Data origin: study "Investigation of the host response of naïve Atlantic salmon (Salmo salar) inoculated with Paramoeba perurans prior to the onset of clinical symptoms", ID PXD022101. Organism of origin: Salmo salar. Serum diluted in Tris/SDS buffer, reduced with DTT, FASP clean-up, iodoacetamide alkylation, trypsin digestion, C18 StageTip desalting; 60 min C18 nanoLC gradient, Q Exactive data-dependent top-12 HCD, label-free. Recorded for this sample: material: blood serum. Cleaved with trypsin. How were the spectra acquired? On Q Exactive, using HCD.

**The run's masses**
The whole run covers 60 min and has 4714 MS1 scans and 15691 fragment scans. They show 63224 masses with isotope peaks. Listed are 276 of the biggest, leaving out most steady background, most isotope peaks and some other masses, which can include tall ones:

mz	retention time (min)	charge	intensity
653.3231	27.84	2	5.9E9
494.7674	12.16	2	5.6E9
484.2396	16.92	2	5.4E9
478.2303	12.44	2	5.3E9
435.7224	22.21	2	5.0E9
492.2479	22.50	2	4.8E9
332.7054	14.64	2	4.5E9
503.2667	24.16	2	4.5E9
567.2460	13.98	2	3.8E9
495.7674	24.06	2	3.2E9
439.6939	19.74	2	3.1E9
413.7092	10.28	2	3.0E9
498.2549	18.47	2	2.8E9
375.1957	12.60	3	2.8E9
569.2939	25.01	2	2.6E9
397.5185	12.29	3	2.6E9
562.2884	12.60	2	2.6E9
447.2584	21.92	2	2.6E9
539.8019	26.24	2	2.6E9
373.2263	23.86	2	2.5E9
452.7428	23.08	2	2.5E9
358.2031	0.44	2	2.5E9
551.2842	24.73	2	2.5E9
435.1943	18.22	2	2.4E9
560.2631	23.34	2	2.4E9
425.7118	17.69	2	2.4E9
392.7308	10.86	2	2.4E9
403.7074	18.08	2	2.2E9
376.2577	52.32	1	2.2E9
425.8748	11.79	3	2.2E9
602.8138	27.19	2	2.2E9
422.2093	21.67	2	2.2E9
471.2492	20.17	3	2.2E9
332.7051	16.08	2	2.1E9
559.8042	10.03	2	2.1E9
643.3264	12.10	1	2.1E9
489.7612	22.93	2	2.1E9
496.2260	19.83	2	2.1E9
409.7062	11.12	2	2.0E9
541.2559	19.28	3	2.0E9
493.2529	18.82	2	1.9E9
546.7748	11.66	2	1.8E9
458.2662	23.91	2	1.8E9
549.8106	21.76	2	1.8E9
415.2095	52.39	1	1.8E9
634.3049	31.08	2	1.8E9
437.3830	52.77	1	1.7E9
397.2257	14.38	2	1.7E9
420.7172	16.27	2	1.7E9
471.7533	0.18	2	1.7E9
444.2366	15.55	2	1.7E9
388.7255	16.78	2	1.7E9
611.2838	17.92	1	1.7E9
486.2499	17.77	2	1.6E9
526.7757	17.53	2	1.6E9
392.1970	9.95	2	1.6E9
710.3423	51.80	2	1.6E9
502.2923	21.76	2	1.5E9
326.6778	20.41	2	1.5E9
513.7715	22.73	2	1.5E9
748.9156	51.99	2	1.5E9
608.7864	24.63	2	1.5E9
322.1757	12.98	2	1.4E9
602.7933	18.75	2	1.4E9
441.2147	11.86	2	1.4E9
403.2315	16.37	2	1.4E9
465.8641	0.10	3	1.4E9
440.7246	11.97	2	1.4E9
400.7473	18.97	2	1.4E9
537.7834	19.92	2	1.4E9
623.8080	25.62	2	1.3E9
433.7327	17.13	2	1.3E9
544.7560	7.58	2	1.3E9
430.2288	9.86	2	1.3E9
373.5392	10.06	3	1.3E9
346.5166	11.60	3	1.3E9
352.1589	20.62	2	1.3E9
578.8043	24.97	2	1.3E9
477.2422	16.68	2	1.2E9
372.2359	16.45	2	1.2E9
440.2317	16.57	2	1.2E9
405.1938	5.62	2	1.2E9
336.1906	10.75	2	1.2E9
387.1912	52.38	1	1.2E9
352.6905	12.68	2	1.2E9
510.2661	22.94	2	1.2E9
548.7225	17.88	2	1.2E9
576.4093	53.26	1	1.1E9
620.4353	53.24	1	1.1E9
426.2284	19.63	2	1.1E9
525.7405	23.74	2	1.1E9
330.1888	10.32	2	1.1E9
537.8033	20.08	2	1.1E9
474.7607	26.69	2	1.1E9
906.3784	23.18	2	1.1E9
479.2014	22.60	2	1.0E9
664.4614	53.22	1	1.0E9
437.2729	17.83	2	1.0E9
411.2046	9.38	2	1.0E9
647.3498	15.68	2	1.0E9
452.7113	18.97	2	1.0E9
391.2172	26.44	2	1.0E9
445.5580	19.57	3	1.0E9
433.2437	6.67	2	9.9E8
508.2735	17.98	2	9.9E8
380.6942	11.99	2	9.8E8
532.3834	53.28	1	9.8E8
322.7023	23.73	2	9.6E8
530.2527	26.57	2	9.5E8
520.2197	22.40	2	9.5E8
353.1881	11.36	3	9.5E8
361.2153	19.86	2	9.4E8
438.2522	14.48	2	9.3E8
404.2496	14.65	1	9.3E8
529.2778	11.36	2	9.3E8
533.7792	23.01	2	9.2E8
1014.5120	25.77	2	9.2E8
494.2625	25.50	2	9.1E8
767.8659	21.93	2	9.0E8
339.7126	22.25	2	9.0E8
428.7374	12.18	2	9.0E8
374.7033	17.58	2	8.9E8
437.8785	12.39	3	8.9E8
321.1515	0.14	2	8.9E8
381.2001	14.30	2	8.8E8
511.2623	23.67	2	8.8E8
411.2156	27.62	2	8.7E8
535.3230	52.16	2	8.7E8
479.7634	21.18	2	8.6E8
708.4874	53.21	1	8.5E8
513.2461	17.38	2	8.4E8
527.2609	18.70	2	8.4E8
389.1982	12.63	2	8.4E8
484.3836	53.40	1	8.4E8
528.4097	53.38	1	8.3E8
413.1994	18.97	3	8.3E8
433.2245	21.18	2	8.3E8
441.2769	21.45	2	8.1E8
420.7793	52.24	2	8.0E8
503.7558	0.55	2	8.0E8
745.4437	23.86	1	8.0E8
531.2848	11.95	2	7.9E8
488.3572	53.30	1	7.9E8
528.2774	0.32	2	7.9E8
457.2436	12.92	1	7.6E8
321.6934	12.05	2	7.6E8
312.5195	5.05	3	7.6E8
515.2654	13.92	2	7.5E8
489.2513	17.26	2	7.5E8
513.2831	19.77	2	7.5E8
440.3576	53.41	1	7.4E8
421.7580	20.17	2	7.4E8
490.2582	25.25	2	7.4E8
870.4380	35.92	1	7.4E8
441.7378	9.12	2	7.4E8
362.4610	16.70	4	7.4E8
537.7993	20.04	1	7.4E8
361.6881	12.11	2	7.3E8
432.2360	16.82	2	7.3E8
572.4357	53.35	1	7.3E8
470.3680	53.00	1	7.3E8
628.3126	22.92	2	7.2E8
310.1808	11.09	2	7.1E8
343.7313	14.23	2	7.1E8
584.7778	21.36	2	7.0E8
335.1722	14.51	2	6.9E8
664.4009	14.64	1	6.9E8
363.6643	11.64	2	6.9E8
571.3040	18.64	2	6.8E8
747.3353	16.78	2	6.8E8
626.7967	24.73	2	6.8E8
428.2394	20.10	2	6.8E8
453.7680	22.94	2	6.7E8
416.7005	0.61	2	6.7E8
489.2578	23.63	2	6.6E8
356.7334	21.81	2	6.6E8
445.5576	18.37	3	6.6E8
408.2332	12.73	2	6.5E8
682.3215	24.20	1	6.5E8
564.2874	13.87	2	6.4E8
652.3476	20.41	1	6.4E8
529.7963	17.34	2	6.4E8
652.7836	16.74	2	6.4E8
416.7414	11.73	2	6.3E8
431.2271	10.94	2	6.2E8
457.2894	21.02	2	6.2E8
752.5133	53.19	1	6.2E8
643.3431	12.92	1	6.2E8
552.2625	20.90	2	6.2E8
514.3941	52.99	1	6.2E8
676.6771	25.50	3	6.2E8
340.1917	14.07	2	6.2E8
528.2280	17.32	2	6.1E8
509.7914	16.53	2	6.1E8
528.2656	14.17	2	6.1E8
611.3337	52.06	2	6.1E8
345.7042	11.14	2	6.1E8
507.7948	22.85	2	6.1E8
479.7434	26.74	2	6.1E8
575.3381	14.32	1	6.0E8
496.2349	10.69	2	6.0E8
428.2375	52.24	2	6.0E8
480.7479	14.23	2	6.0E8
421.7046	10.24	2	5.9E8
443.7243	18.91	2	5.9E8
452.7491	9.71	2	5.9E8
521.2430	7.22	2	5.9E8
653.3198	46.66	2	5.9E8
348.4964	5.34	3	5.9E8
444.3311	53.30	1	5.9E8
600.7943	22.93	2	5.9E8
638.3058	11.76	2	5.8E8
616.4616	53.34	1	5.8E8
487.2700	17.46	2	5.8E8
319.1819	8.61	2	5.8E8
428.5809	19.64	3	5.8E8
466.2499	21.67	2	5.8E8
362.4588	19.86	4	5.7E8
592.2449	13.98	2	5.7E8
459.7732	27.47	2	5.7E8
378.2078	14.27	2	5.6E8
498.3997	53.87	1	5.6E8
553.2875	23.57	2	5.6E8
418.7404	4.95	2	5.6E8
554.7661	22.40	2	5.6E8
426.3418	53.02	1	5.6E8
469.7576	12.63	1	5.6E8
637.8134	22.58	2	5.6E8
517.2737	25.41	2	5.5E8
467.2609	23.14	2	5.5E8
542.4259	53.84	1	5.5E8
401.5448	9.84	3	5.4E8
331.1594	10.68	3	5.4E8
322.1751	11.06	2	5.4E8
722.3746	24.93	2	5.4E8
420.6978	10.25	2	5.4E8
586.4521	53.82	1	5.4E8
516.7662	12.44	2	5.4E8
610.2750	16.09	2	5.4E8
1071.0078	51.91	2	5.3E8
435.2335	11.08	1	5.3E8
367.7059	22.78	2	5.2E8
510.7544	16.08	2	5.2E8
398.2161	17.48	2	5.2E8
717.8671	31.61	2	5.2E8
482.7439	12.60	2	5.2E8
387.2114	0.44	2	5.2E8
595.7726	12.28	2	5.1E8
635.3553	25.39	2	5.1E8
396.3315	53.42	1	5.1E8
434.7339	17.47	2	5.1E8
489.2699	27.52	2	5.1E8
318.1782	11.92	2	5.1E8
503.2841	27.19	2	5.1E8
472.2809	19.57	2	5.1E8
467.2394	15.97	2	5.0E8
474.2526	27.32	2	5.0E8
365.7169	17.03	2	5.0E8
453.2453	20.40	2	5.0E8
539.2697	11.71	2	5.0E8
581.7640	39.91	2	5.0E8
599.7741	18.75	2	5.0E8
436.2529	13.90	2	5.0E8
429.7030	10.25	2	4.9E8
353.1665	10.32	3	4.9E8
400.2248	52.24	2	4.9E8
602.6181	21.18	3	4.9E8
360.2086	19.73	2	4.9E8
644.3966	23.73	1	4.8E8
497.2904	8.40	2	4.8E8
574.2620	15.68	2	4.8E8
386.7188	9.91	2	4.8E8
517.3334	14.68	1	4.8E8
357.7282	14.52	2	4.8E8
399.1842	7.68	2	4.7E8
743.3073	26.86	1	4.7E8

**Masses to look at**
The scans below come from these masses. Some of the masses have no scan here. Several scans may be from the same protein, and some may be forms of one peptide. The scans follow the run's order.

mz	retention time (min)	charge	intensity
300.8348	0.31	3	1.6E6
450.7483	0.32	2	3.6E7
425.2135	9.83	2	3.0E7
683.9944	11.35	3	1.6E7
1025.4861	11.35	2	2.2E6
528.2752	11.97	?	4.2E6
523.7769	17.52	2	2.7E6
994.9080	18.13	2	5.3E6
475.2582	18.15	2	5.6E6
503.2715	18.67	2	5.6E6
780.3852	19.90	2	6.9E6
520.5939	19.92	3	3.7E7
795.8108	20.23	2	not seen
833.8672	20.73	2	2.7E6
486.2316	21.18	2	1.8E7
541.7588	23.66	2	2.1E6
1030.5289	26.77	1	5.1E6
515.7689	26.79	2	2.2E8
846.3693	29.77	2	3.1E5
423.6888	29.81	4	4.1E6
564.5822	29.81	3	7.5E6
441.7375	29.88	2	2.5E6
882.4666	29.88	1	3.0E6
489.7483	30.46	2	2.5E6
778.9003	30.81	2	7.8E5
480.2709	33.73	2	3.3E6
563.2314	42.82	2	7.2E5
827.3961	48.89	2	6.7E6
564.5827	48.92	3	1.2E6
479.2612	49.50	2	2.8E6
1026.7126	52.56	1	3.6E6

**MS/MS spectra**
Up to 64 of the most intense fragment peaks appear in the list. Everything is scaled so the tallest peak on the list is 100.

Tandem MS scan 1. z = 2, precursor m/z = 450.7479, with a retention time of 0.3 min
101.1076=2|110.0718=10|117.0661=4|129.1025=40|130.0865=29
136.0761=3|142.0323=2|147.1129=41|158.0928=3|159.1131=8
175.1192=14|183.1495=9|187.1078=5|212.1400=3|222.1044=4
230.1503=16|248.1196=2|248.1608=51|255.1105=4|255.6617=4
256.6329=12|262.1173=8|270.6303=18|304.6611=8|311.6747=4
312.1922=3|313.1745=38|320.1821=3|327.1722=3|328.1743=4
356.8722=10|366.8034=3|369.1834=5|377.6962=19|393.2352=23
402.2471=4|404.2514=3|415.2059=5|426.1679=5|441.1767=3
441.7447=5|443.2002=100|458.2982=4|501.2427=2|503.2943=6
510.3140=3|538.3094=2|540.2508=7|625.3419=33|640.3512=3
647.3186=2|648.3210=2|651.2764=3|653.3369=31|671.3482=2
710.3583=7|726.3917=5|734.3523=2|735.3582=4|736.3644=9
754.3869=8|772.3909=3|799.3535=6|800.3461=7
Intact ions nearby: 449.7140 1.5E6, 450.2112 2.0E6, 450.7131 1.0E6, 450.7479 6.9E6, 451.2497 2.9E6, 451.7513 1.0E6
First choice: DRGNPITK
Posterior probability: 0.99
Lower-ranked matches: none
Source protein: Fibronectin (LOC100380696, A0ABM3D8R4)
Matched peaks: 443.2002 b4; 248.1608 y2; 147.1129 y1; 129.1025 y1-H2O; 625.3419 a6; 653.3369 b6; 130.0865 y1-NH3; 393.2352 y7^2; 377.6962 b7^2; 270.6303 b5^2; 230.1503 y2-H2O; 754.3869 b7; 262.1173 b5-NH3^2; 540.2508 b5; 726.3917 a7; 441.7447 precursor-H2O^2; 369.1834 b7-NH3^2; 415.2059 a4; 458.2982 y4; 328.1743 int. RGN; 222.1044 b4^2; 255.1105 b2-NH3; 327.1722 b6^2; 312.1922 int. PIT; 101.1076 imm(K)

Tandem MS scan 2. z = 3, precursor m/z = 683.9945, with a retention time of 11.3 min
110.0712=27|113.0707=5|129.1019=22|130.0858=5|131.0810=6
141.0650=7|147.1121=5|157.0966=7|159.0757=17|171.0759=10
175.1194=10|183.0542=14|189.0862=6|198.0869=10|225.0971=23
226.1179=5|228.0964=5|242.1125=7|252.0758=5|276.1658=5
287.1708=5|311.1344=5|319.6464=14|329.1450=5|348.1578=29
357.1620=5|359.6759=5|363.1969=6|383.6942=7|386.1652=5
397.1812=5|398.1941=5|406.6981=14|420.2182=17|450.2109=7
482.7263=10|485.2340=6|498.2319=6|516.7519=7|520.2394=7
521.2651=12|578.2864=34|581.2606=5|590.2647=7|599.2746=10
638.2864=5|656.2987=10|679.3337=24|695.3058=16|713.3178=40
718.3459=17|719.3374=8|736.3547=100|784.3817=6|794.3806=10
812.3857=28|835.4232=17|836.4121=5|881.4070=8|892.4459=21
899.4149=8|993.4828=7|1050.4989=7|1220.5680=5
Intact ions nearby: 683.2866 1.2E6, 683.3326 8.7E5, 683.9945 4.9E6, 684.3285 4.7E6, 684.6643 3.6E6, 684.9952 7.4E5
First choice: HSATTGTGVSTGTGVGTGTGSTR
Posterior probability: 0.98
Lower-ranked matches: none
Source protein: Fibronectin (LOC100380696, A0ABM3D8R4)
Matched peaks: 736.3547 y8; 713.3178 b8; 578.2864 y6; 348.1578 b8-H2O^2; 812.3857 b9; 110.0712 imm(H); 679.3337 y7; 225.0971 b2; 129.1019 int. GV-CO; 892.4459 y10; 420.2182 y4; 835.4232 y9; 159.0757 int. SA; 718.3459 y8-H2O; 695.3058 b8-H2O; 319.6464 b7-H2O^2; 406.6981 b9^2; 521.2651 y5; 175.1194 y1; 171.0759 int. ST-H2O; 599.2746 b14-H2O^2; 794.3806 b9-H2O; 656.2987 b7; 899.4149 b10; 881.4070 b10-H2O; 520.2394 b12-H2O^2; 141.0650 int. SA-H2O; 450.2109 b10^2; 157.0966 int. GV; 993.4828 y11; 516.7519 y12-H2O^2; 131.0810 int. SA-CO; 189.0862 int. ST; 363.1969 y3; 498.2319 b5; 359.6759 y8-H2O^2; 397.1812 b4; 276.1658 y2; 357.1620 b8^2; 638.2864 b7-H2O

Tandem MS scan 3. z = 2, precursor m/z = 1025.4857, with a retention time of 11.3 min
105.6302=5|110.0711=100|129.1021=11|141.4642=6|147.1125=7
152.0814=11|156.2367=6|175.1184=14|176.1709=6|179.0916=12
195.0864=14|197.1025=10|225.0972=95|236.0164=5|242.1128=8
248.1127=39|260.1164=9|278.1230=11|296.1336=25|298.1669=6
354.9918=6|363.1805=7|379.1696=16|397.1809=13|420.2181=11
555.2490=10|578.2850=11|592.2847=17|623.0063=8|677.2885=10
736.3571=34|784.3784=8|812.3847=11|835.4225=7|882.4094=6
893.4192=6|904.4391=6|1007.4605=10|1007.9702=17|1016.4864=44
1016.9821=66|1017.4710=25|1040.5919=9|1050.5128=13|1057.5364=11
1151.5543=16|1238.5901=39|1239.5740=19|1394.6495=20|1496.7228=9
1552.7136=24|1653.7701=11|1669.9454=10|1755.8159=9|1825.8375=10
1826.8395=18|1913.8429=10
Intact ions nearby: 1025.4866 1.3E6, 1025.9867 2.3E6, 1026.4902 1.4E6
Same neutral mass as scan 2, at another charge and at about the same time. Shared peaks include that scan's b2, b4, b9, y1, y4, y6, y8 and y9.
First choice: HSATTGTGVSTGTGVGTGTGSTR
Posterior probability: 0.90
Lower-ranked matches: none
Source protein: Fibronectin (LOC100380696, A0ABM3D8R4)
Matched peaks: 110.0711 imm(H); 225.0972 b2; 1016.9821 precursor-NH3^2; 1016.4864 precursor-H2O^2; 1238.5901 y14; 736.3571 y8; 296.1336 b3; 379.1696 b4-H2O; 1151.5543 y13; 175.1184 y1; 1050.5128 y12; 397.1809 b4; 420.2181 y4; 578.2850 y6; 278.1230 b3-H2O; 812.3847 b9; 555.2490 b6; 197.1025 a2; 835.4225 y9; 904.4391 y21-H2O^2

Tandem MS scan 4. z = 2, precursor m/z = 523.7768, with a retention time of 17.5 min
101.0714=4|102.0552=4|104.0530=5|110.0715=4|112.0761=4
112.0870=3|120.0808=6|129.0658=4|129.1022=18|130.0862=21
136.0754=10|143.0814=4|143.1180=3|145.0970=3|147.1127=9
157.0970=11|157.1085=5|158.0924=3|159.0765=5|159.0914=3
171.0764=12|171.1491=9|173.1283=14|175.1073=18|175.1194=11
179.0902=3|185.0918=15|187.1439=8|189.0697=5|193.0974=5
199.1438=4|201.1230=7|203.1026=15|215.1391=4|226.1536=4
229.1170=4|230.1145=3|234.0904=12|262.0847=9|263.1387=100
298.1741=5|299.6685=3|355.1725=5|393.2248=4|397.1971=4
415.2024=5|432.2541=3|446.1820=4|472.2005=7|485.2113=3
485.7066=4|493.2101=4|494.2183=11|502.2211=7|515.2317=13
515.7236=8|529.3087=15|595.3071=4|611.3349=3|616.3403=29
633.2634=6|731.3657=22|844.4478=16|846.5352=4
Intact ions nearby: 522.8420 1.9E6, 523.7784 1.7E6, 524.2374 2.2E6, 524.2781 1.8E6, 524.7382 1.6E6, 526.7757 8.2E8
First choice: TTLDSPSGLR
Posterior probability: 0.99
Lower-ranked matches: none
Source protein: a variant or close relative of Fibronectin (LOC100380696, A0ABM3D8R4)
Matched peaks: 616.3403 y6; 731.3657 y7; 175.1073 a2; 844.4478 y8; 203.1026 b2; 529.3087 y5; 185.0918 b2-H2O; 175.1194 y1; 298.1741 b3-H2O; 157.1085 y1-H2O; 112.0870 imm(R-NH3); 432.2541 y4; 158.0924 y1-NH3; 299.6685 y6-H2O^2

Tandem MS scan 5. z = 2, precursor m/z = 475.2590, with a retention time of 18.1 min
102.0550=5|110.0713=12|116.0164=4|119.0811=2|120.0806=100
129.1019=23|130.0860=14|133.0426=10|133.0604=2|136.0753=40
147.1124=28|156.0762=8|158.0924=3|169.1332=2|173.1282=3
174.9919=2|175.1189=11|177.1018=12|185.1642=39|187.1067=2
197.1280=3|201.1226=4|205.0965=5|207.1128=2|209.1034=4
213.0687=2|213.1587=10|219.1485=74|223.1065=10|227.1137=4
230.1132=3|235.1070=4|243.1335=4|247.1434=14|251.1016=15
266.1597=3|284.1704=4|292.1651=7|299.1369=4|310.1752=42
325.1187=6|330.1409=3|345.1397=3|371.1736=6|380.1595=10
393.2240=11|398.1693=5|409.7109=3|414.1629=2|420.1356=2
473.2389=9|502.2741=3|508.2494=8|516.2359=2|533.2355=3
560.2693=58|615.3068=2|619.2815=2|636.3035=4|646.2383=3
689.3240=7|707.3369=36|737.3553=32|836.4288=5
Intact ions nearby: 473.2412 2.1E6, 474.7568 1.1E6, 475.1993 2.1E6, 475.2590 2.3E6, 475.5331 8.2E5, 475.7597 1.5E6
First choice: IVTQDFAR
Posterior probability: 0.99
Lower-ranked matches: none
Source protein: Lysosomal Pro-X carboxypeptidase isoform X1 (prcp, A0ABM3DMQ5)
Matched peaks: 120.0806 imm(F); 185.1642 a2; 737.3553 y6; 393.2240 y3; 175.1189 y1; 213.1587 b2; 508.2494 y4; 836.4288 y7; 636.3035 y5; 345.1397 int. TQD; 158.0924 y1-NH3; 409.7109 y7-H2O^2; 619.2815 y5-NH3

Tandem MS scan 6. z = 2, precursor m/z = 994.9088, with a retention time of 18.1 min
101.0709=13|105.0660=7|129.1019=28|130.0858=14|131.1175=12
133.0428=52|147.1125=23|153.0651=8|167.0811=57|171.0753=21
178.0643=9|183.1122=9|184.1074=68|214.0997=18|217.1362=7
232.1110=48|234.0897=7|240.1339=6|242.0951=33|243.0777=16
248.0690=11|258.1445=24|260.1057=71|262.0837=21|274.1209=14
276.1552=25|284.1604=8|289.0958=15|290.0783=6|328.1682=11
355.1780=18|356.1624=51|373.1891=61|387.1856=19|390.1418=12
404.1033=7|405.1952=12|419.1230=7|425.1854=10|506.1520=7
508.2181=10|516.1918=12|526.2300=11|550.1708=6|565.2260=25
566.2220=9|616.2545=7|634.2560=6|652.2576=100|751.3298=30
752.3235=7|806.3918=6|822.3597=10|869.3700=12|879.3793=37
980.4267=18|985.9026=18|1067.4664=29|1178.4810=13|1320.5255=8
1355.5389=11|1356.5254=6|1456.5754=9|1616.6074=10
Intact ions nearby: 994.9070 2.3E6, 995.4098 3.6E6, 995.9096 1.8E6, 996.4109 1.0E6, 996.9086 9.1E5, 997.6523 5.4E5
First choice: QMLC(+57.02)TC(+57.02)QSTGAVSC(+57.02)EEK
Posterior probability: 0.99
Lower-ranked matches: none
Source protein: Fibronectin (LOC100380696, A0ABM3D8R4)
Matched peaks: 652.2576 y5; 260.1057 b2; 373.1891 b3; 133.0428 imm(C(cam)); 356.1624 b3-NH3; 232.1110 a2; 879.3793 y8; 242.0951 b2-H2O; 751.3298 y6; 1067.4664 y10; 129.1019 y1-H2O; 276.1552 y2; 565.2260 y4; 258.1445 y2-H2O; 147.1125 y1; 262.0837 int. C(+57.02)T; 387.1856 y3-H2O; 980.4267 y9; 985.9026 precursor-H2O^2; 355.1780 b3-H2O; 243.0777 b2-NH3; 289.0958 int. C(+57.02)Q; 274.1209 int. LC(+57.02); 130.0858 y1-NH3; 1178.4810 y11-NH3; 101.0709 a1; 390.1418 int. TC(+57.02)Q; 405.1952 y3; 516.1918 b4-NH3; 1355.5389 y12; 248.0690 int. SC(+57.02); 1616.6074 y14; 822.3597 y7; 1456.5754 y13; 1320.5255 b12-NH3; 616.2545 b5-H2O; 506.1520 int. SC(+57.02)EE; 234.0897 int. C(+57.02)T-CO; 419.1230 int. C(+57.02)EE; 550.1708 int. C(+57.02)TC(+57.02)Q; 634.2560 y5-H2O; 290.0783 int. C(+57.02)E

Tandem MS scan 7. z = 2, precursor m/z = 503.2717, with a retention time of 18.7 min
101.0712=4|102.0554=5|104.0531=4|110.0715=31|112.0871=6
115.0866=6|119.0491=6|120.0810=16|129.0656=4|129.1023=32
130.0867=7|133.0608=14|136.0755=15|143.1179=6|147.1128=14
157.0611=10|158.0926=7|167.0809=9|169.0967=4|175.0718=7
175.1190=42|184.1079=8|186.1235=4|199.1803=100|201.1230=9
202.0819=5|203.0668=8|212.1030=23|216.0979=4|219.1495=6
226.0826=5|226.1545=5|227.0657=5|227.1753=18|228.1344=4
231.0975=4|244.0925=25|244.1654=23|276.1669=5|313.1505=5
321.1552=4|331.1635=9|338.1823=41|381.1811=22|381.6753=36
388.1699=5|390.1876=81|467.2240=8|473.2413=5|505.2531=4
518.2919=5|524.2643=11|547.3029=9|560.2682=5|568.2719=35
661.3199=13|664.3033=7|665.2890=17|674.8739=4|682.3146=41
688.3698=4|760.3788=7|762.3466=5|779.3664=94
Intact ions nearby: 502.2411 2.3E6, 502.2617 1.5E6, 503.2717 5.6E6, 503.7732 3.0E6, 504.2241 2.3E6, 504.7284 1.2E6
First choice: LLPNTEYR
Posterior probability: 0.99
Lower-ranked matches: none
Source protein: Fibronectin (LOC100380696, A0ABM3D8R4)
Matched peaks: 199.1803 a2; 779.3664 y6; 390.1876 y6^2; 175.1190 y1; 682.3146 y5; 338.1823 y2; 381.6753 y6-NH3^2; 568.2719 y4; 212.1030 int. PN; 381.1811 y6-H2O^2; 227.1753 b2; 665.2890 y5-NH3; 136.0755 imm(Y); 184.1079 int. PN-CO; 467.2240 y3; 158.0926 y1-NH3; 664.3033 y5-H2O; 112.0871 imm(R-NH3); 313.1505 int. PNT; 102.0554 imm(E); 762.3466 y6-NH3; 216.0979 int. NT; 321.1552 y2-NH3; 231.0975 int. TE

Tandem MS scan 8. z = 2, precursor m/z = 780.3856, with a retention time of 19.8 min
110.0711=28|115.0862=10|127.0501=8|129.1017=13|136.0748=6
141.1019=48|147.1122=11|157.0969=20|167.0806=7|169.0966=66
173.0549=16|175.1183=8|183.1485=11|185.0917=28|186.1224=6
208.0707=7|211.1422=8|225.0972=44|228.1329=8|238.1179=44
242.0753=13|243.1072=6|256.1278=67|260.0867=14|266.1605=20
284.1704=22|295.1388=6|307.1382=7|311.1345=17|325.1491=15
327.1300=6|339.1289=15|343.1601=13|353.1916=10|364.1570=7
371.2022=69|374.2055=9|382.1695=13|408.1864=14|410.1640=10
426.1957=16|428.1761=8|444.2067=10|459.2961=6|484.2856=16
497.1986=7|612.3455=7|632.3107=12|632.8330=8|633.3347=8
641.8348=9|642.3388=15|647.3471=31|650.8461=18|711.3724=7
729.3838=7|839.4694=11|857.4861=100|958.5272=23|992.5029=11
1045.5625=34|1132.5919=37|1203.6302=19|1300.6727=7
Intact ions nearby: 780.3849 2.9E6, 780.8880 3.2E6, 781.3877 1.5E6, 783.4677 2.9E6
First choice: GDSPASSTPIYISHK
Posterior probability: 0.99
Lower-ranked matches: none
Source protein: a variant or close relative of Fibronectin (LOC100380696, A0ABM3D8R4)
Matched peaks: 857.4861 y7; 371.2022 y3; 256.1278 int. SPA; 169.0966 int. PA; 141.1019 int. PA-CO; 225.0972 int. SH; 238.1179 int. SPA-H2O; 1132.5919 y10; 1045.5625 y9; 647.3471 y5; 185.0917 int. SP; 110.0711 imm(H); 958.5272 y8; 284.1704 y2; 266.1605 y2-H2O; 157.0969 int. SP-CO; 1203.6302 y11; 650.8461 y12^2; 173.0549 b2; 484.2856 y4; 339.1289 b4-H2O; 642.3388 y12-NH3^2; 260.0867 b3; 129.1017 y1-H2O; 343.1601 int. SPAS; 242.0753 b3-H2O; 147.1122 y1; 183.1485 int. PI-CO; 839.4694 y7-H2O; 410.1640 b5-H2O; 353.1916 y3-H2O; 444.2067 int. PASST; 641.8348 y12-H2O^2; 374.2055 int. PIY; 428.1761 b5; 211.1422 int. PI; 167.0806 int. SP-H2O; 497.1986 b6-H2O; 1300.6727 y12; 136.0748 imm(Y)

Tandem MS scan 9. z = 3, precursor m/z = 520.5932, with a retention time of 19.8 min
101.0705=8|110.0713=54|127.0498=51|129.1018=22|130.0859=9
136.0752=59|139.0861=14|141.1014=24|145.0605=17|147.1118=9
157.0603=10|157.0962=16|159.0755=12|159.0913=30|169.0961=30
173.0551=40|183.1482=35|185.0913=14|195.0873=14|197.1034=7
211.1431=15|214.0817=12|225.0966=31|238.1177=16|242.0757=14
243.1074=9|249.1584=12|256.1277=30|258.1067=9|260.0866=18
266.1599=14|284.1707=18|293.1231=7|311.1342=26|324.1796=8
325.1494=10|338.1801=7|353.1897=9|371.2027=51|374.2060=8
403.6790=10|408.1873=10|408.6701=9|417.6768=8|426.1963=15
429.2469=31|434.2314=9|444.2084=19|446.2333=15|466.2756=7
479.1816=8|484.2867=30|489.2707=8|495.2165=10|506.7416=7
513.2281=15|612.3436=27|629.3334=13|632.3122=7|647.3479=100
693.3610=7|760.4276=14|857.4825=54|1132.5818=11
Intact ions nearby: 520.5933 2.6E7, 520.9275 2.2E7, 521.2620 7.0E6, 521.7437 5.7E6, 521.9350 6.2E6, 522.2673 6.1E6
The same neutral mass as scan 8, in a different charge state and at about the same time. The peaks in common include that scan's b3, y1, y2, y3, y4, y5, y7 and y10.
First choice: GDSPASSTPIYISHK
Posterior probability: 0.98
Lower-ranked matches: none
Source protein: a variant or close relative of Fibronectin (LOC100380696, A0ABM3D8R4)
Matched peaks: 647.3479 y5; 136.0752 imm(Y); 110.0713 imm(H); 857.4825 y7; 371.2027 y3; 173.0551 b2; 183.1482 int. PI-CO; 225.0966 int. SH; 429.2469 y7^2; 256.1277 int. SPA; 169.0961 int. PA; 484.2867 y4; 141.1014 int. PA-CO; 129.1018 y1-H2O; 444.2084 int. PASST; 284.1707 y2; 260.0866 b3; 145.0605 a2; 238.1177 int. SPA-H2O; 157.0962 int. SP-CO; 211.1431 int. PI; 242.0757 b3-H2O; 266.1599 y2-H2O; 185.0913 int. SP; 760.4276 y6; 629.3334 y5-H2O; 159.0755 int. AS; 1132.5818 y10; 147.1118 y1; 130.0859 y1-NH3; 434.2314 y12^3; 353.1897 y3-H2O; 324.1796 y5^2; 374.2060 int. PIY; 466.2756 y4-H2O; 338.1801 int. ISH; 197.1034 int. SH-CO

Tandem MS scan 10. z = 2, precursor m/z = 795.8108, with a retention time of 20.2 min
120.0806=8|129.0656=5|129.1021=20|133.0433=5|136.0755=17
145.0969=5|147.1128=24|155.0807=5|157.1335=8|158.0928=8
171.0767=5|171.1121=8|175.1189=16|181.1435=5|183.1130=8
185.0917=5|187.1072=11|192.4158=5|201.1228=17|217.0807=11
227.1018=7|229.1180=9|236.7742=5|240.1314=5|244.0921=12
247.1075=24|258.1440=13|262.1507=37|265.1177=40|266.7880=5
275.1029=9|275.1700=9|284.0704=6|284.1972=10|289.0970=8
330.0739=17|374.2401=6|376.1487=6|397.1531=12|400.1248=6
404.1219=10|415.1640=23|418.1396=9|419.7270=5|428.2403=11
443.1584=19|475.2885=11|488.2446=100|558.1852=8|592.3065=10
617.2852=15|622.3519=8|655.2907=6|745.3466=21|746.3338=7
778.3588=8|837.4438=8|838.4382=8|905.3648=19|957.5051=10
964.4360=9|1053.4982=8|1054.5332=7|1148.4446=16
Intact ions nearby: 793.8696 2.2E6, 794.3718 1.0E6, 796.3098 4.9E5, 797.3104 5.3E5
First choice: C(+39.99)DAIDQC(+57.02)QEPESR
Posterior probability: 0.70
Lower-ranked matches: none
Source protein: Fibronectin (LOC100380696, A0ABM3D8R4), if the peptide is right
Matched peaks: 488.2446 y4; 262.1507 y2; 415.1640 a4; 745.3466 y6; 905.3648 y7; 443.1584 b4; 330.0739 b3; 175.1189 y1; 617.2852 y5; 404.1219 int. DQC(+57.02); 418.1396 int. C(+57.02)QE; 558.1852 b5; 158.0928 y1-NH3; 400.1248 int. C(+57.02)QE-H2O; 133.0433 imm(C(cam))

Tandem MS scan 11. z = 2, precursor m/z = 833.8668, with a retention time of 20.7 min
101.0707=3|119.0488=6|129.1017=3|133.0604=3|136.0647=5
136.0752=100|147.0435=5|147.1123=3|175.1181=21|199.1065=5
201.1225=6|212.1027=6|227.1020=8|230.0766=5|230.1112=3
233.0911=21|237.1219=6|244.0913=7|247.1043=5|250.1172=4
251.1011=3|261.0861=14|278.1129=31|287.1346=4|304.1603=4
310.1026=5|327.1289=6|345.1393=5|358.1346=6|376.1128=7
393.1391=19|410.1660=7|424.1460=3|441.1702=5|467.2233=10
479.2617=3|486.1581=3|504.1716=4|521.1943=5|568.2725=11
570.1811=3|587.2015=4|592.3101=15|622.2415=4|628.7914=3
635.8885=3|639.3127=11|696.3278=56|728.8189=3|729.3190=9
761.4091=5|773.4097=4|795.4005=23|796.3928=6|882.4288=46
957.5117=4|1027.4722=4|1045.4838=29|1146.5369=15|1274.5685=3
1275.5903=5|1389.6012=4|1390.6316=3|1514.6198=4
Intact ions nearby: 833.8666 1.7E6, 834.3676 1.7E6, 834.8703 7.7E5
First choice: YNDQTYSVGATYER
Posterior probability: 0.99
Lower-ranked matches: none
Source protein: Fibronectin (LOC100380696, A0ABM3D8R4)
Matched peaks: 136.0752 imm(Y); 696.3278 y6; 882.4288 y8; 278.1129 b2; 1045.4838 y9; 795.4005 y7; 233.0911 int. YS-H2O; 175.1181 y1; 393.1391 b3; 1146.5369 y10; 261.0861 b2-NH3; 568.2725 y4; 639.3127 y5; 467.2233 y3; 376.1128 b3-NH3; 244.0913 int. DQ; 327.1289 int. DQT-H2O; 358.1346 int. NDQ; 212.1027 int. QT-H2O; 230.0766 int. ND; 345.1393 int. DQT; 521.1943 b4; 504.1716 b4-NH3; 250.1172 a2; 304.1603 y2; 287.1346 y2-NH3; 622.2415 b5; 1027.4722 y9-H2O; 251.1011 int. YS; 230.1112 int. QT; 101.0707 imm(Q); 628.7914 y11-H2O^2

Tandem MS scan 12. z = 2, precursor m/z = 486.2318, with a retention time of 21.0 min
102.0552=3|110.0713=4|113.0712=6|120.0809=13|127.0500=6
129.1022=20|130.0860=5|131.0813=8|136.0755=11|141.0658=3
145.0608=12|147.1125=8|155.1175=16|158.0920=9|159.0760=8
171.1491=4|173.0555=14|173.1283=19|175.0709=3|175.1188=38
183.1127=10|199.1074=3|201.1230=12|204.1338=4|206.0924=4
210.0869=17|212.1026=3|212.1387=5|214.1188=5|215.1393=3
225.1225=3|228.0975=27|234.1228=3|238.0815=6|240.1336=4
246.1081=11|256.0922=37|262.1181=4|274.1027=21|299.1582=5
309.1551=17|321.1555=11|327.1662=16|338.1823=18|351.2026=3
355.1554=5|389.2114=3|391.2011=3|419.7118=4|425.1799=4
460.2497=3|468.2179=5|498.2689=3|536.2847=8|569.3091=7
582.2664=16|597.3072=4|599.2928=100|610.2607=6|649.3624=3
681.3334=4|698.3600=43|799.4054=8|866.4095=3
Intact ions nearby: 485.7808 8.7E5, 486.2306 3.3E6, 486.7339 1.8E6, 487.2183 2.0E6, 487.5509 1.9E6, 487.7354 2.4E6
First choice: DGTVNFYR
Posterior probability: 0.99
Lower-ranked matches: none
Source protein: Microfibril-associated glycoprotein 4 (MFAP4, B5XCK0)
Matched peaks: 599.2928 y4; 698.3600 y5; 175.1188 y1; 256.0922 b3-H2O; 274.1027 b3; 173.1283 int. TV-CO; 338.1823 y2; 582.2664 y4-NH3; 173.0555 b2; 120.0809 imm(F); 145.0608 a2; 201.1230 int. TV; 246.1081 a3; 321.1555 y2-NH3; 136.0755 imm(Y); 183.1127 int. TV-H2O; 158.0920 y1-NH3; 131.0813 int. GT-CO; 159.0760 int. GT; 799.4054 y6; 214.1188 int. VN; 262.1181 int. NF; 419.7118 y7-H2O^2; 425.1799 int. NFY; 681.3334 y5-NH3; 234.1228 int. NF-CO; 391.2011 y6-H2O^2; 141.0658 int. GT-H2O

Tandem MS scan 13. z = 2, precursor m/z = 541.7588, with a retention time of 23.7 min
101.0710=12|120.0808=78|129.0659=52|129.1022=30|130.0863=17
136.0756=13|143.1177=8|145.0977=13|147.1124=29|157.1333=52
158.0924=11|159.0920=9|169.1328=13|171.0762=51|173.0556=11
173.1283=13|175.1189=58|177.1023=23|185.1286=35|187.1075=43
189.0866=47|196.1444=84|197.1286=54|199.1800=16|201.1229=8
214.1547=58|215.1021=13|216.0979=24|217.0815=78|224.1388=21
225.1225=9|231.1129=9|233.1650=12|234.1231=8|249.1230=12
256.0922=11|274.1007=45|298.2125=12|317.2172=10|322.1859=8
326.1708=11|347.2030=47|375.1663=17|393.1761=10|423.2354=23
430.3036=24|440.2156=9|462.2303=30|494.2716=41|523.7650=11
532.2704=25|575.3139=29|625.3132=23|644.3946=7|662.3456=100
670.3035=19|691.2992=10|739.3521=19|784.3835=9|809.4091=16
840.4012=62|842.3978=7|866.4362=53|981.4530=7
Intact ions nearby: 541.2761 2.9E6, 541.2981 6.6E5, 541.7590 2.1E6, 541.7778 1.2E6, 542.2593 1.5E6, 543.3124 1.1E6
First choice: TDGFSLDTAR
Posterior probability: 0.99
Lower-ranked matches: none
Source protein: calpain-2 (LOC106589959, A0A1S3Q7N2)
Matched peaks: 662.3456 y6; 120.0808 imm(F); 217.0815 b2; 175.1189 y1; 866.4362 y8; 189.0866 a2; 347.2030 y3; 274.1007 b3; 462.2303 y4; 575.3139 y5; 809.4091 y7; 256.0922 b3-H2O; 158.0924 y1-NH3; 981.4530 y9

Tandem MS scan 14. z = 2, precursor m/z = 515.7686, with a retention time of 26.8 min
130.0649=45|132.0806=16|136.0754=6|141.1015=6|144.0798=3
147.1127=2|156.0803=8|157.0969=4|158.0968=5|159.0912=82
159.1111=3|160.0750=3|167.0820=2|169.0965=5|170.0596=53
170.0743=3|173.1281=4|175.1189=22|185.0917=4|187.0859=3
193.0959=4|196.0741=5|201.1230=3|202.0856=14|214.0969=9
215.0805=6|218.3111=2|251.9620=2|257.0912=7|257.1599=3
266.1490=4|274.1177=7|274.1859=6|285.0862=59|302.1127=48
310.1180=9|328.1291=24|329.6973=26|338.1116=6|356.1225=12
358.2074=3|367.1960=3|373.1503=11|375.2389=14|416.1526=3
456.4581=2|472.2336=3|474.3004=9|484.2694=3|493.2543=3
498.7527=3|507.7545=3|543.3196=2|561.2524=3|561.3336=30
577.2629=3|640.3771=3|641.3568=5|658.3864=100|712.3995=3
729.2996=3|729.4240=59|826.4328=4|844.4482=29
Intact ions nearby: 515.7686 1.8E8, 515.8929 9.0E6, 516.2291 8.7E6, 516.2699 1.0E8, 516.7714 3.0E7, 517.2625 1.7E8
First choice: WDAPSVTVR
Posterior probability: 0.99
Lower-ranked matches: none
Source protein: Fibronectin (LOC100380696, A0ABM3D8R4)
Matched peaks: 658.3864 y6; 159.0912 imm(W); 729.4240 y7; 302.1127 b2; 561.3336 y5; 844.4482 y8; 329.6973 y6^2; 175.1189 y1; 375.2389 y3; 373.1503 b3; 474.3004 y4; 274.1177 a2; 274.1859 y2; 141.1015 int. AP-CO; 641.3568 y6-NH3; 169.0965 int. AP; 157.0969 int. PS-CO; 185.0917 int. PS; 173.1281 int. VT-CO; 826.4328 y8-H2O; 640.3771 y6-H2O; 201.1230 int. VT; 712.3995 y7-NH3; 358.2074 y3-NH3; 257.1599 y2-NH3; 167.0820 int. PS-H2O; 543.3196 y5-H2O

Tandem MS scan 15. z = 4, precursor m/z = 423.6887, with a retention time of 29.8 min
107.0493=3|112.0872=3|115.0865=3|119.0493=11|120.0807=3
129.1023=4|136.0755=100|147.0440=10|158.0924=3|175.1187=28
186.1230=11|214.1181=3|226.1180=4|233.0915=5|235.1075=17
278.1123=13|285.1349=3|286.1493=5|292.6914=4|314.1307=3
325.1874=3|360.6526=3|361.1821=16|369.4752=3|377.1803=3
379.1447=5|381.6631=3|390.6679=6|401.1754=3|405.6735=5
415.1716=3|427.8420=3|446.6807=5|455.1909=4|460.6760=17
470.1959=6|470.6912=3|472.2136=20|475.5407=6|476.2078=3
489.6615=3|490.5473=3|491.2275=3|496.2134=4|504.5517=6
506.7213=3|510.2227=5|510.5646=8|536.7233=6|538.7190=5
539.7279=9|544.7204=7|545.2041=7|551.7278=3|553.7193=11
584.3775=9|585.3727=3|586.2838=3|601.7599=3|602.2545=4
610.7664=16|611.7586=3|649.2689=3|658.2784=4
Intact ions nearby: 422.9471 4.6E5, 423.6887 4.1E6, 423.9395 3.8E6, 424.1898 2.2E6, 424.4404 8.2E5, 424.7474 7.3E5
First choice: YNVNVYEVSPQGER + a calcium ion in place of two protons (+37.947 Da) (site open)
Posterior probability: 0.90
Lower-ranked matches: none
Source protein: Fibronectin (LOC100380696, A0ABM3D8R4)
Matched peaks: 136.0755 imm(Y); 175.1187 y1; 472.2136 y4-NH3; 361.1821 y3; 278.1123 b2; 186.1230 int. NV-CO; 470.1959 y8^2; 286.1493 y2-H2O; 226.1180 int. PQ; 658.2784 y11^2; 551.7278 y9^2; 377.1803 b3; 112.0872 imm(R-NH3); 214.1181 int. NV; 285.1349 y5-NH3^2; 586.2838 y5; 158.0924 y1-NH3; 491.2275 b4; 649.2689 y11-H2O^2

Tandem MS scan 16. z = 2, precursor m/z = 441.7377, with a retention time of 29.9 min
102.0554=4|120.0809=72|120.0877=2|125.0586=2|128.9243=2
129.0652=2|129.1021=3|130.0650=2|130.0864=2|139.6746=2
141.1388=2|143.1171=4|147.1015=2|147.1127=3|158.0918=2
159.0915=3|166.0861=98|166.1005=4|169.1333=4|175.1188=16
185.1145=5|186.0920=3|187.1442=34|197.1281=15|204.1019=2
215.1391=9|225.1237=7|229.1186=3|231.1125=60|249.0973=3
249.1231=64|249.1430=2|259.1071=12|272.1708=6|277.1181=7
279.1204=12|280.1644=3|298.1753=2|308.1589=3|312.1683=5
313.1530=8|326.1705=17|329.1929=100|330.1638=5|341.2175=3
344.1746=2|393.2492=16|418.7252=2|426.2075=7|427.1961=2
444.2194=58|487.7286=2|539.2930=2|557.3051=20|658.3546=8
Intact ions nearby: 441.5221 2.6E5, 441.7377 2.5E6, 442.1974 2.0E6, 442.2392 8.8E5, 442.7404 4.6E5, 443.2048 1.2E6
First choice: (-17.03)-QLTLDGPR
Posterior probability: 0.99
Lower-ranked matches: none
Source protein: C4b-binding protein alpha chain-like isoform X1 (LOC106612146, A0ABM3FA09)
Matched peaks: 329.1929 y3; 444.2194 y4; 557.3051 y5; 326.1705 b3; 175.1188 y1; 197.1281 a2; 658.3546 y6; 225.1237 b2; 426.2075 y4-H2O; 272.1708 y2; 330.1638 int. TLD; 312.1683 y3-NH3; 308.1589 b3-H2O; 539.2930 y5-H2O; 298.1753 a3; 427.1961 y4-NH3; 158.0918 y1-NH3

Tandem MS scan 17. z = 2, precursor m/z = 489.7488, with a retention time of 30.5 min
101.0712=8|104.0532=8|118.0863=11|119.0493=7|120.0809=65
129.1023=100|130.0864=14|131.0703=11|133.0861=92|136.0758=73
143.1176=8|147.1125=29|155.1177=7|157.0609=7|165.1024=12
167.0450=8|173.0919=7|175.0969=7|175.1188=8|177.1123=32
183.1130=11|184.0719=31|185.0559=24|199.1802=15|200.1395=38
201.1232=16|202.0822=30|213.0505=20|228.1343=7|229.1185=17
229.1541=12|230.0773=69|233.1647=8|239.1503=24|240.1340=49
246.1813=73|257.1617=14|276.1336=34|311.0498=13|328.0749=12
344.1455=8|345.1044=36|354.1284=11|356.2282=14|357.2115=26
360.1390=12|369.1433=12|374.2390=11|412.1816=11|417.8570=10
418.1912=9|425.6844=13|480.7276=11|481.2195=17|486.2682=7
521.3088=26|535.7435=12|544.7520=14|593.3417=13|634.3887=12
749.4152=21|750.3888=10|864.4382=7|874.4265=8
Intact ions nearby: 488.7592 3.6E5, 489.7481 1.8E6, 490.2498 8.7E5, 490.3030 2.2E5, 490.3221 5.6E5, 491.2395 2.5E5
First choice: NDDLFQKV
Posterior probability: 0.99
Lower-ranked matches: none
Source protein: Transforming growth factor-beta-induced protein ig-h3 (tgfbi, A0ABM3ERV6)
Matched peaks: 246.1813 y2; 230.0773 b2; 120.0809 imm(F); 345.1044 b3; 202.0822 a2; 357.2115 y3-NH3; 521.3088 y4; 749.4152 y6; 213.0505 b2-NH3; 356.2282 y3-H2O; 229.1541 y2-NH3; 328.0749 b3-NH3; 634.3887 y5; 374.2390 y3; 118.0863 y1; 344.1455 int. DDL; 101.0712 imm(Q); 864.4382 y7

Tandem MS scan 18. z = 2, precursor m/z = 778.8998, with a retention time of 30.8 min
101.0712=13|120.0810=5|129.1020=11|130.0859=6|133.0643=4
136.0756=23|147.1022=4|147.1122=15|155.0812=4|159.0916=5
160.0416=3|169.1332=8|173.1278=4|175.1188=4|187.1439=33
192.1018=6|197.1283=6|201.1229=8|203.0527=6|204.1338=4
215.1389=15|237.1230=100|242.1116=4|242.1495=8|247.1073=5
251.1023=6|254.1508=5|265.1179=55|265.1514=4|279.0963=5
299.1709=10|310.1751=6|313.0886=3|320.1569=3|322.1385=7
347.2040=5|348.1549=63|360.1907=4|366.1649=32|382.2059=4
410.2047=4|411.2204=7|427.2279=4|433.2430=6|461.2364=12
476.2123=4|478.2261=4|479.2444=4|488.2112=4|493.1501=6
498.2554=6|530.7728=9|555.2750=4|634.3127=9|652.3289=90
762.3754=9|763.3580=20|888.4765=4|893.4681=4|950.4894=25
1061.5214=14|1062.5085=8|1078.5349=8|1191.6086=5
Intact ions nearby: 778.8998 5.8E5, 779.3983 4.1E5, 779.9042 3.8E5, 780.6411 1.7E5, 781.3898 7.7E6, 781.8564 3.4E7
First choice: TYTIQGLQPGSTYK
Posterior probability: 0.99
Lower-ranked matches: none
Source protein: a variant or close relative of Fibronectin (LOC100380696, A0ABM3D8R4)
Matched peaks: 237.1230 a2; 652.3289 y6; 348.1549 b3-H2O; 265.1179 b2; 187.1439 int. TI-CO; 366.1649 b3; 950.4894 y9; 136.0756 imm(Y); 763.3580 y7-NH3; 215.1389 int. TI; 147.1122 y1; 1061.5214 y10-NH3; 101.0712 imm(Q); 461.2364 b4-H2O; 129.1020 y1-H2O; 299.1709 int. IQG; 530.7728 y10-H2O^2; 762.3754 y7-H2O; 634.3127 y6-H2O; 242.1495 int. IQ; 411.2204 y3; 130.0859 y1-NH3; 197.1283 int. TI-H2O; 310.1751 y2; 498.2554 y4; 247.1073 b2-H2O; 479.2444 b4; 427.2279 int. QGLQ; 242.1116 int. PGS; 555.2750 y5; 155.0812 int. PG; 893.4681 y8

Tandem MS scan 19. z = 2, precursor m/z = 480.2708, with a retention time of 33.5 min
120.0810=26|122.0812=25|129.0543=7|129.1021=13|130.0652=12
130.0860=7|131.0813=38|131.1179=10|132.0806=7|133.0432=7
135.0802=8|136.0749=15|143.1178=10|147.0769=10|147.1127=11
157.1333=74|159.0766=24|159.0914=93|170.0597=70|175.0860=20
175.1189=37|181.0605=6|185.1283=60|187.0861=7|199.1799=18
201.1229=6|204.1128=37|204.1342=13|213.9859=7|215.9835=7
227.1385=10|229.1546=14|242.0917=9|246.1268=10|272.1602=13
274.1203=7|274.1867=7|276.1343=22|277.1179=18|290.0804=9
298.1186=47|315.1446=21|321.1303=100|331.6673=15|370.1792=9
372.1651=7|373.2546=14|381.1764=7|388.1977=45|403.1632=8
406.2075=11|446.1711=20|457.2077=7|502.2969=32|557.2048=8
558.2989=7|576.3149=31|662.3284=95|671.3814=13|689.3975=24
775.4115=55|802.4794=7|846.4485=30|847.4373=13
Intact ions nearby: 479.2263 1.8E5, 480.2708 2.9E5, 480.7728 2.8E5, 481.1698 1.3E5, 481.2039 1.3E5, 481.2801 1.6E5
First choice: LAIC(+57.02)EVVR
Posterior probability: 0.99
Lower-ranked matches: none
Source protein: C4b-binding protein alpha chain-like isoform X1 (LOC106612146, A0ABM3FA09)
Matched peaks: 662.3284 y5; 157.1333 a2; 185.1283 b2; 775.4115 y6; 175.1189 y1; 502.2969 y4; 846.4485 y7; 331.6673 y5^2; 373.2546 y3; 403.1632 int. IC(+57.02)E; 133.0432 imm(C(cam)); 274.1867 y2

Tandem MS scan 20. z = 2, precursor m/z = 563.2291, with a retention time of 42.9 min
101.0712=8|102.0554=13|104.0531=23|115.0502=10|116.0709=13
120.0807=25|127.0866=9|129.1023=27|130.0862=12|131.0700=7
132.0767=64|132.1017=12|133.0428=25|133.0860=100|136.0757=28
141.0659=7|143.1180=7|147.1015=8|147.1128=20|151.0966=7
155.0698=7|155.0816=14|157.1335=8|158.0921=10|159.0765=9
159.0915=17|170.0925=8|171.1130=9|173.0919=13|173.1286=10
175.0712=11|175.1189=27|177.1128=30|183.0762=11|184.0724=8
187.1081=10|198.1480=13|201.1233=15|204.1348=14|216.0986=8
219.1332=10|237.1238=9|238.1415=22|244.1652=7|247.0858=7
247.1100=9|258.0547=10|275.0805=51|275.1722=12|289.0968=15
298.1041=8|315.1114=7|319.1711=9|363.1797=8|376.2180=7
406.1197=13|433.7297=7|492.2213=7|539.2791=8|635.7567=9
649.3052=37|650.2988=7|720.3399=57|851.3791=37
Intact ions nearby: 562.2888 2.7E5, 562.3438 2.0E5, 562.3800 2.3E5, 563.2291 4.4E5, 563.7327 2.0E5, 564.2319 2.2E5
First choice: NC(+57.02)MASGWSGR
Posterior probability: 0.99
Lower-ranked matches: none
Source protein: C4b-binding protein alpha chain-like isoform X1 (LOC106612146, A0ABM3FA09)
Matched peaks: 720.3399 y7; 275.0805 b2; 851.3791 y8; 649.3052 y6; 175.1189 y1; 133.0428 imm(C(cam)); 104.0531 imm(M); 159.0915 imm(W); 406.1197 b3; 158.0921 y1-NH3; 258.0547 b2-NH3; 319.1711 y3; 216.0986 int. ASG; 247.0858 a2

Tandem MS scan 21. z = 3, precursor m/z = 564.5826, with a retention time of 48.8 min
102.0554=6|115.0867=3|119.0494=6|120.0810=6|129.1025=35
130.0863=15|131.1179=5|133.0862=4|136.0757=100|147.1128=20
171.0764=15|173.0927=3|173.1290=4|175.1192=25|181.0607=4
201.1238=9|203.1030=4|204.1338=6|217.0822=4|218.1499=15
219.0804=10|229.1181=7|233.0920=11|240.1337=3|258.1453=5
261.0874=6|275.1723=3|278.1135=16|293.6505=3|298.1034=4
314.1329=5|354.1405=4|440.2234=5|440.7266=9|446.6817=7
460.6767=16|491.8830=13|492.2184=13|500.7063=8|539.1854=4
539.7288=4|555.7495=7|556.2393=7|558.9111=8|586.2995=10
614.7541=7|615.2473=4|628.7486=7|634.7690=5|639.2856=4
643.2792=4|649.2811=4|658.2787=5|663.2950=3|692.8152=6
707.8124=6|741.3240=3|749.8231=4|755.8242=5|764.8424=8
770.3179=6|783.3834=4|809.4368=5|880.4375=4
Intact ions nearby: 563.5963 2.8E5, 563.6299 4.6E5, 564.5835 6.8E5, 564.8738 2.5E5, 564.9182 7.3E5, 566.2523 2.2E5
First choice: YNVNVYEVSPQGER with a calcium ion in place of two protons (+37.947 Da) (unlocalised)
Posterior probability: 0.35
Lower-ranked matches: none
Source protein: Fibronectin (LOC100380696, A0ABM3D8R4), if the peptide is right
Matched peaks: 136.0757 imm(Y); 175.1192 y1; 278.1135 b2; 586.2995 y5; 558.9111 precursor-NH3^3; 764.8424 y13^2; 707.8124 y12^2; 102.0554 imm(E); 261.0874 b2-NH3; 658.2787 y11^2; 755.8242 y13-H2O^2; 649.2811 y11-H2O^2; 293.6505 y5^2

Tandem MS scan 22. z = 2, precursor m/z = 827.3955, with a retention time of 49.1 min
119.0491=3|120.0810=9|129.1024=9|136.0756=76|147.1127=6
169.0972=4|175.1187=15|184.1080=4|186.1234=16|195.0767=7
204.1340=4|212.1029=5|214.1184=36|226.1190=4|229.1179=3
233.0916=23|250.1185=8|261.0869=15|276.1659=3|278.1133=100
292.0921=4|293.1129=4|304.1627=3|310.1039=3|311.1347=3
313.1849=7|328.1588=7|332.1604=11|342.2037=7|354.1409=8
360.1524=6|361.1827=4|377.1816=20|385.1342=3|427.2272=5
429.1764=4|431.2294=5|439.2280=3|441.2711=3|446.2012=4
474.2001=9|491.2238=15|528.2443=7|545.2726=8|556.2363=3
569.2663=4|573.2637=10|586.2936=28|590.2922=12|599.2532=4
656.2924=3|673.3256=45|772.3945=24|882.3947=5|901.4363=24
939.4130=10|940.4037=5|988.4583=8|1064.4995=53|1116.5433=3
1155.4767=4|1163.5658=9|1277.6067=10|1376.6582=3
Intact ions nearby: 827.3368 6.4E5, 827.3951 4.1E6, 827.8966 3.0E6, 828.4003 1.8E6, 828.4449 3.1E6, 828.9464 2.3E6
Compared with scan 15, the neutral mass is about 37.95 Da lighter. Recurring here: that scan's b2, b3, b4, y1, y3 and y5.
First choice: YNVNVYEVSPQGER
Posterior probability: 0.99
Lower-ranked matches: none
Source protein: Fibronectin (LOC100380696, A0ABM3D8R4)
Matched peaks: 278.1133 b2; 136.0756 imm(Y); 1064.4995 y9; 673.3256 y6; 214.1184 int. NV; 586.2936 y5; 772.3945 y7; 901.4363 y8; 377.1816 b3; 186.1234 int. NV-CO; 175.1187 y1; 261.0869 b2-NH3; 491.2238 b4; 590.2922 b5; 1277.6067 y11; 573.2637 b5-NH3; 474.2001 b4-NH3; 1163.5658 y10; 250.1185 a2; 313.1849 int. VNV; 328.1588 int. NVN; 360.1524 b3-NH3; 882.3947 b7; 427.2272 int. NVNV; 361.1827 y3; 569.2663 y5-NH3; 226.1190 int. PQ; 293.1129 int. YE; 229.1179 int. EV; 304.1627 y2; 656.2924 y6-NH3

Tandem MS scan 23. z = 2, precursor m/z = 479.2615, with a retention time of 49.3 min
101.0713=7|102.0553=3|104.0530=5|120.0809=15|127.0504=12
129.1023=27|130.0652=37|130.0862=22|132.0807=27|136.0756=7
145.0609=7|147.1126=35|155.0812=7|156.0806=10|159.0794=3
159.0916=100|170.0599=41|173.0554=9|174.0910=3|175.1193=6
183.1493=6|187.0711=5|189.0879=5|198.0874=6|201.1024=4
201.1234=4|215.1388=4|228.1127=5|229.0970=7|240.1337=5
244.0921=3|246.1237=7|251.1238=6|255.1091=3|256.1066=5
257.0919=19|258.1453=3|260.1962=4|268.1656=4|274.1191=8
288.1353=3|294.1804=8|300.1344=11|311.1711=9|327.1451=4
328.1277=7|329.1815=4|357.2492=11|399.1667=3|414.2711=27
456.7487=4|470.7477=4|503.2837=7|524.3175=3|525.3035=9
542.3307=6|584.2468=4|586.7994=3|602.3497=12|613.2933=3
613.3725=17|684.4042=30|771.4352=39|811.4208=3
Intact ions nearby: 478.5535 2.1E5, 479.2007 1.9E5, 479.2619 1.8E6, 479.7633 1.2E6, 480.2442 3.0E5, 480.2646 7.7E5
First choice: WSAAQGPIK
Posterior probability: 0.99
Lower-ranked matches: none
Source protein: Fibronectin (LOC100380696, A0ABM3D8R4)
Matched peaks: 159.0916 imm(W); 771.4352 y8; 147.1126 y1; 684.4042 y7; 129.1023 y1-H2O; 414.2711 y4; 130.0862 y1-NH3; 613.3725 y6; 357.2492 y3; 525.3035 y5-NH3; 274.1191 b2; 246.1237 a2; 155.0812 int. GP; 101.0713 imm(Q); 542.3307 y5; 256.1066 b2-H2O; 327.1451 b3-H2O; 260.1962 y2; 584.2468 b6-NH3; 470.7477 precursor-NH3^2; 268.1656 int. GPI

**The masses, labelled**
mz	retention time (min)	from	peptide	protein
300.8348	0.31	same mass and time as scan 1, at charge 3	DRGNPITK	Fibronectin (A0ABM3D8R4)
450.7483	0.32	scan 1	DRGNPITK	Fibronectin (A0ABM3D8R4)
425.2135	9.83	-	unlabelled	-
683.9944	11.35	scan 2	HSATTGTGVSTGTGVGTGTGSTR	Fibronectin (A0ABM3D8R4)
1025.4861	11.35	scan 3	HSATTGTGVSTGTGVGTGTGSTR	Fibronectin (A0ABM3D8R4)
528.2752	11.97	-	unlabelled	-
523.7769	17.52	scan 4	TTLDSPSGLR	a variant or close relative of Fibronectin (A0ABM3D8R4)
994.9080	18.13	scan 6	QMLC(+57.02)TC(+57.02)QSTGAVSC(+57.02)EEK	Fibronectin (A0ABM3D8R4)
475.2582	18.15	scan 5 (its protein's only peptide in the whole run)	IVTQDFAR	prcp (rests on one peptide)
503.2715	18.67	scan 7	LLPNTEYR	Fibronectin (A0ABM3D8R4)
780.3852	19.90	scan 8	GDSPASSTPIYISHK	a variant or close relative of Fibronectin (A0ABM3D8R4)
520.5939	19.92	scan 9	GDSPASSTPIYISHK	a variant or close relative of Fibronectin (A0ABM3D8R4)
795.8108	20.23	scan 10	C(+39.99)DAIDQC(+57.02)QEPESR (uncertain)	Fibronectin (A0ABM3D8R4), if the peptide is right
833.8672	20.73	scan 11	YNDQTYSVGATYER	Fibronectin (A0ABM3D8R4)
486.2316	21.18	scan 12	DGTVNFYR	MFAP4
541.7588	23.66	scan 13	TDGFSLDTAR	calpain-2 (A0A1S3Q7N2)
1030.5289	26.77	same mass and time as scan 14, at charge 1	WDAPSVTVR	Fibronectin (A0ABM3D8R4)
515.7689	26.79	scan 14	WDAPSVTVR	Fibronectin (A0ABM3D8R4)
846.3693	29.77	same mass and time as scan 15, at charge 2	YNVNVYEVSPQGER and a calcium ion in place of two protons (+37.947 Da), position not fixed by the fragments	Fibronectin (A0ABM3D8R4)
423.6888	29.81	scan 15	YNVNVYEVSPQGER, carrying a calcium ion in place of two protons (+37.947 Da) at an undetermined site	Fibronectin (A0ABM3D8R4)
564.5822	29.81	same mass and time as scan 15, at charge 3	YNVNVYEVSPQGER with a calcium ion in place of two protons (+37.947 Da) (unlocalised)	Fibronectin (A0ABM3D8R4)
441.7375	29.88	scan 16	(-17.03)-QLTLDGPR	C4b-binding protein alpha chain-like isoform X1 (A0ABM3FA09)
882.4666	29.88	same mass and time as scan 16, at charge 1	(-17.03)-QLTLDGPR	C4b-binding protein alpha chain-like isoform X1 (A0ABM3FA09)
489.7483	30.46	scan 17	NDDLFQKV	tgfbi
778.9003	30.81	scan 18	TYTIQGLQPGSTYK	a variant or close relative of Fibronectin (A0ABM3D8R4)
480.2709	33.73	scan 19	LAIC(+57.02)EVVR	C4b-binding protein alpha chain-like isoform X1 (A0ABM3FA09)
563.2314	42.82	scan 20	NC(+57.02)MASGWSGR	C4b-binding protein alpha chain-like isoform X1 (A0ABM3FA09)
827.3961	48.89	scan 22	YNVNVYEVSPQGER	Fibronectin (A0ABM3D8R4)
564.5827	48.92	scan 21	YNVNVYEVSPQGER with a calcium ion in place of two protons (+37.947 Da); the site is not settled (only a guess)	Fibronectin (A0ABM3D8R4), if the peptide is right
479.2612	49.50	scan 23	WSAAQGPIK	Fibronectin (A0ABM3D8R4)
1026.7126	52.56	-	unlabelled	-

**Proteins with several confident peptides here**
- Scans 1, 2, 3, 4, 6, 7, 8, 9, 11, 14, 15, 18, 22 and 23: 11 peptides of Fibronectin (LOC100380696, A0ABM3D8R4) or of its close relatives. Scans 10 and 21 may belong here too.
- Scans 16, 19 and 20: 3 peptides of C4b-binding protein alpha chain-like isoform X1 (LOC106612146, A0ABM3FA09). These scans cover residues 131-148 and 181-188 of its 313 residues.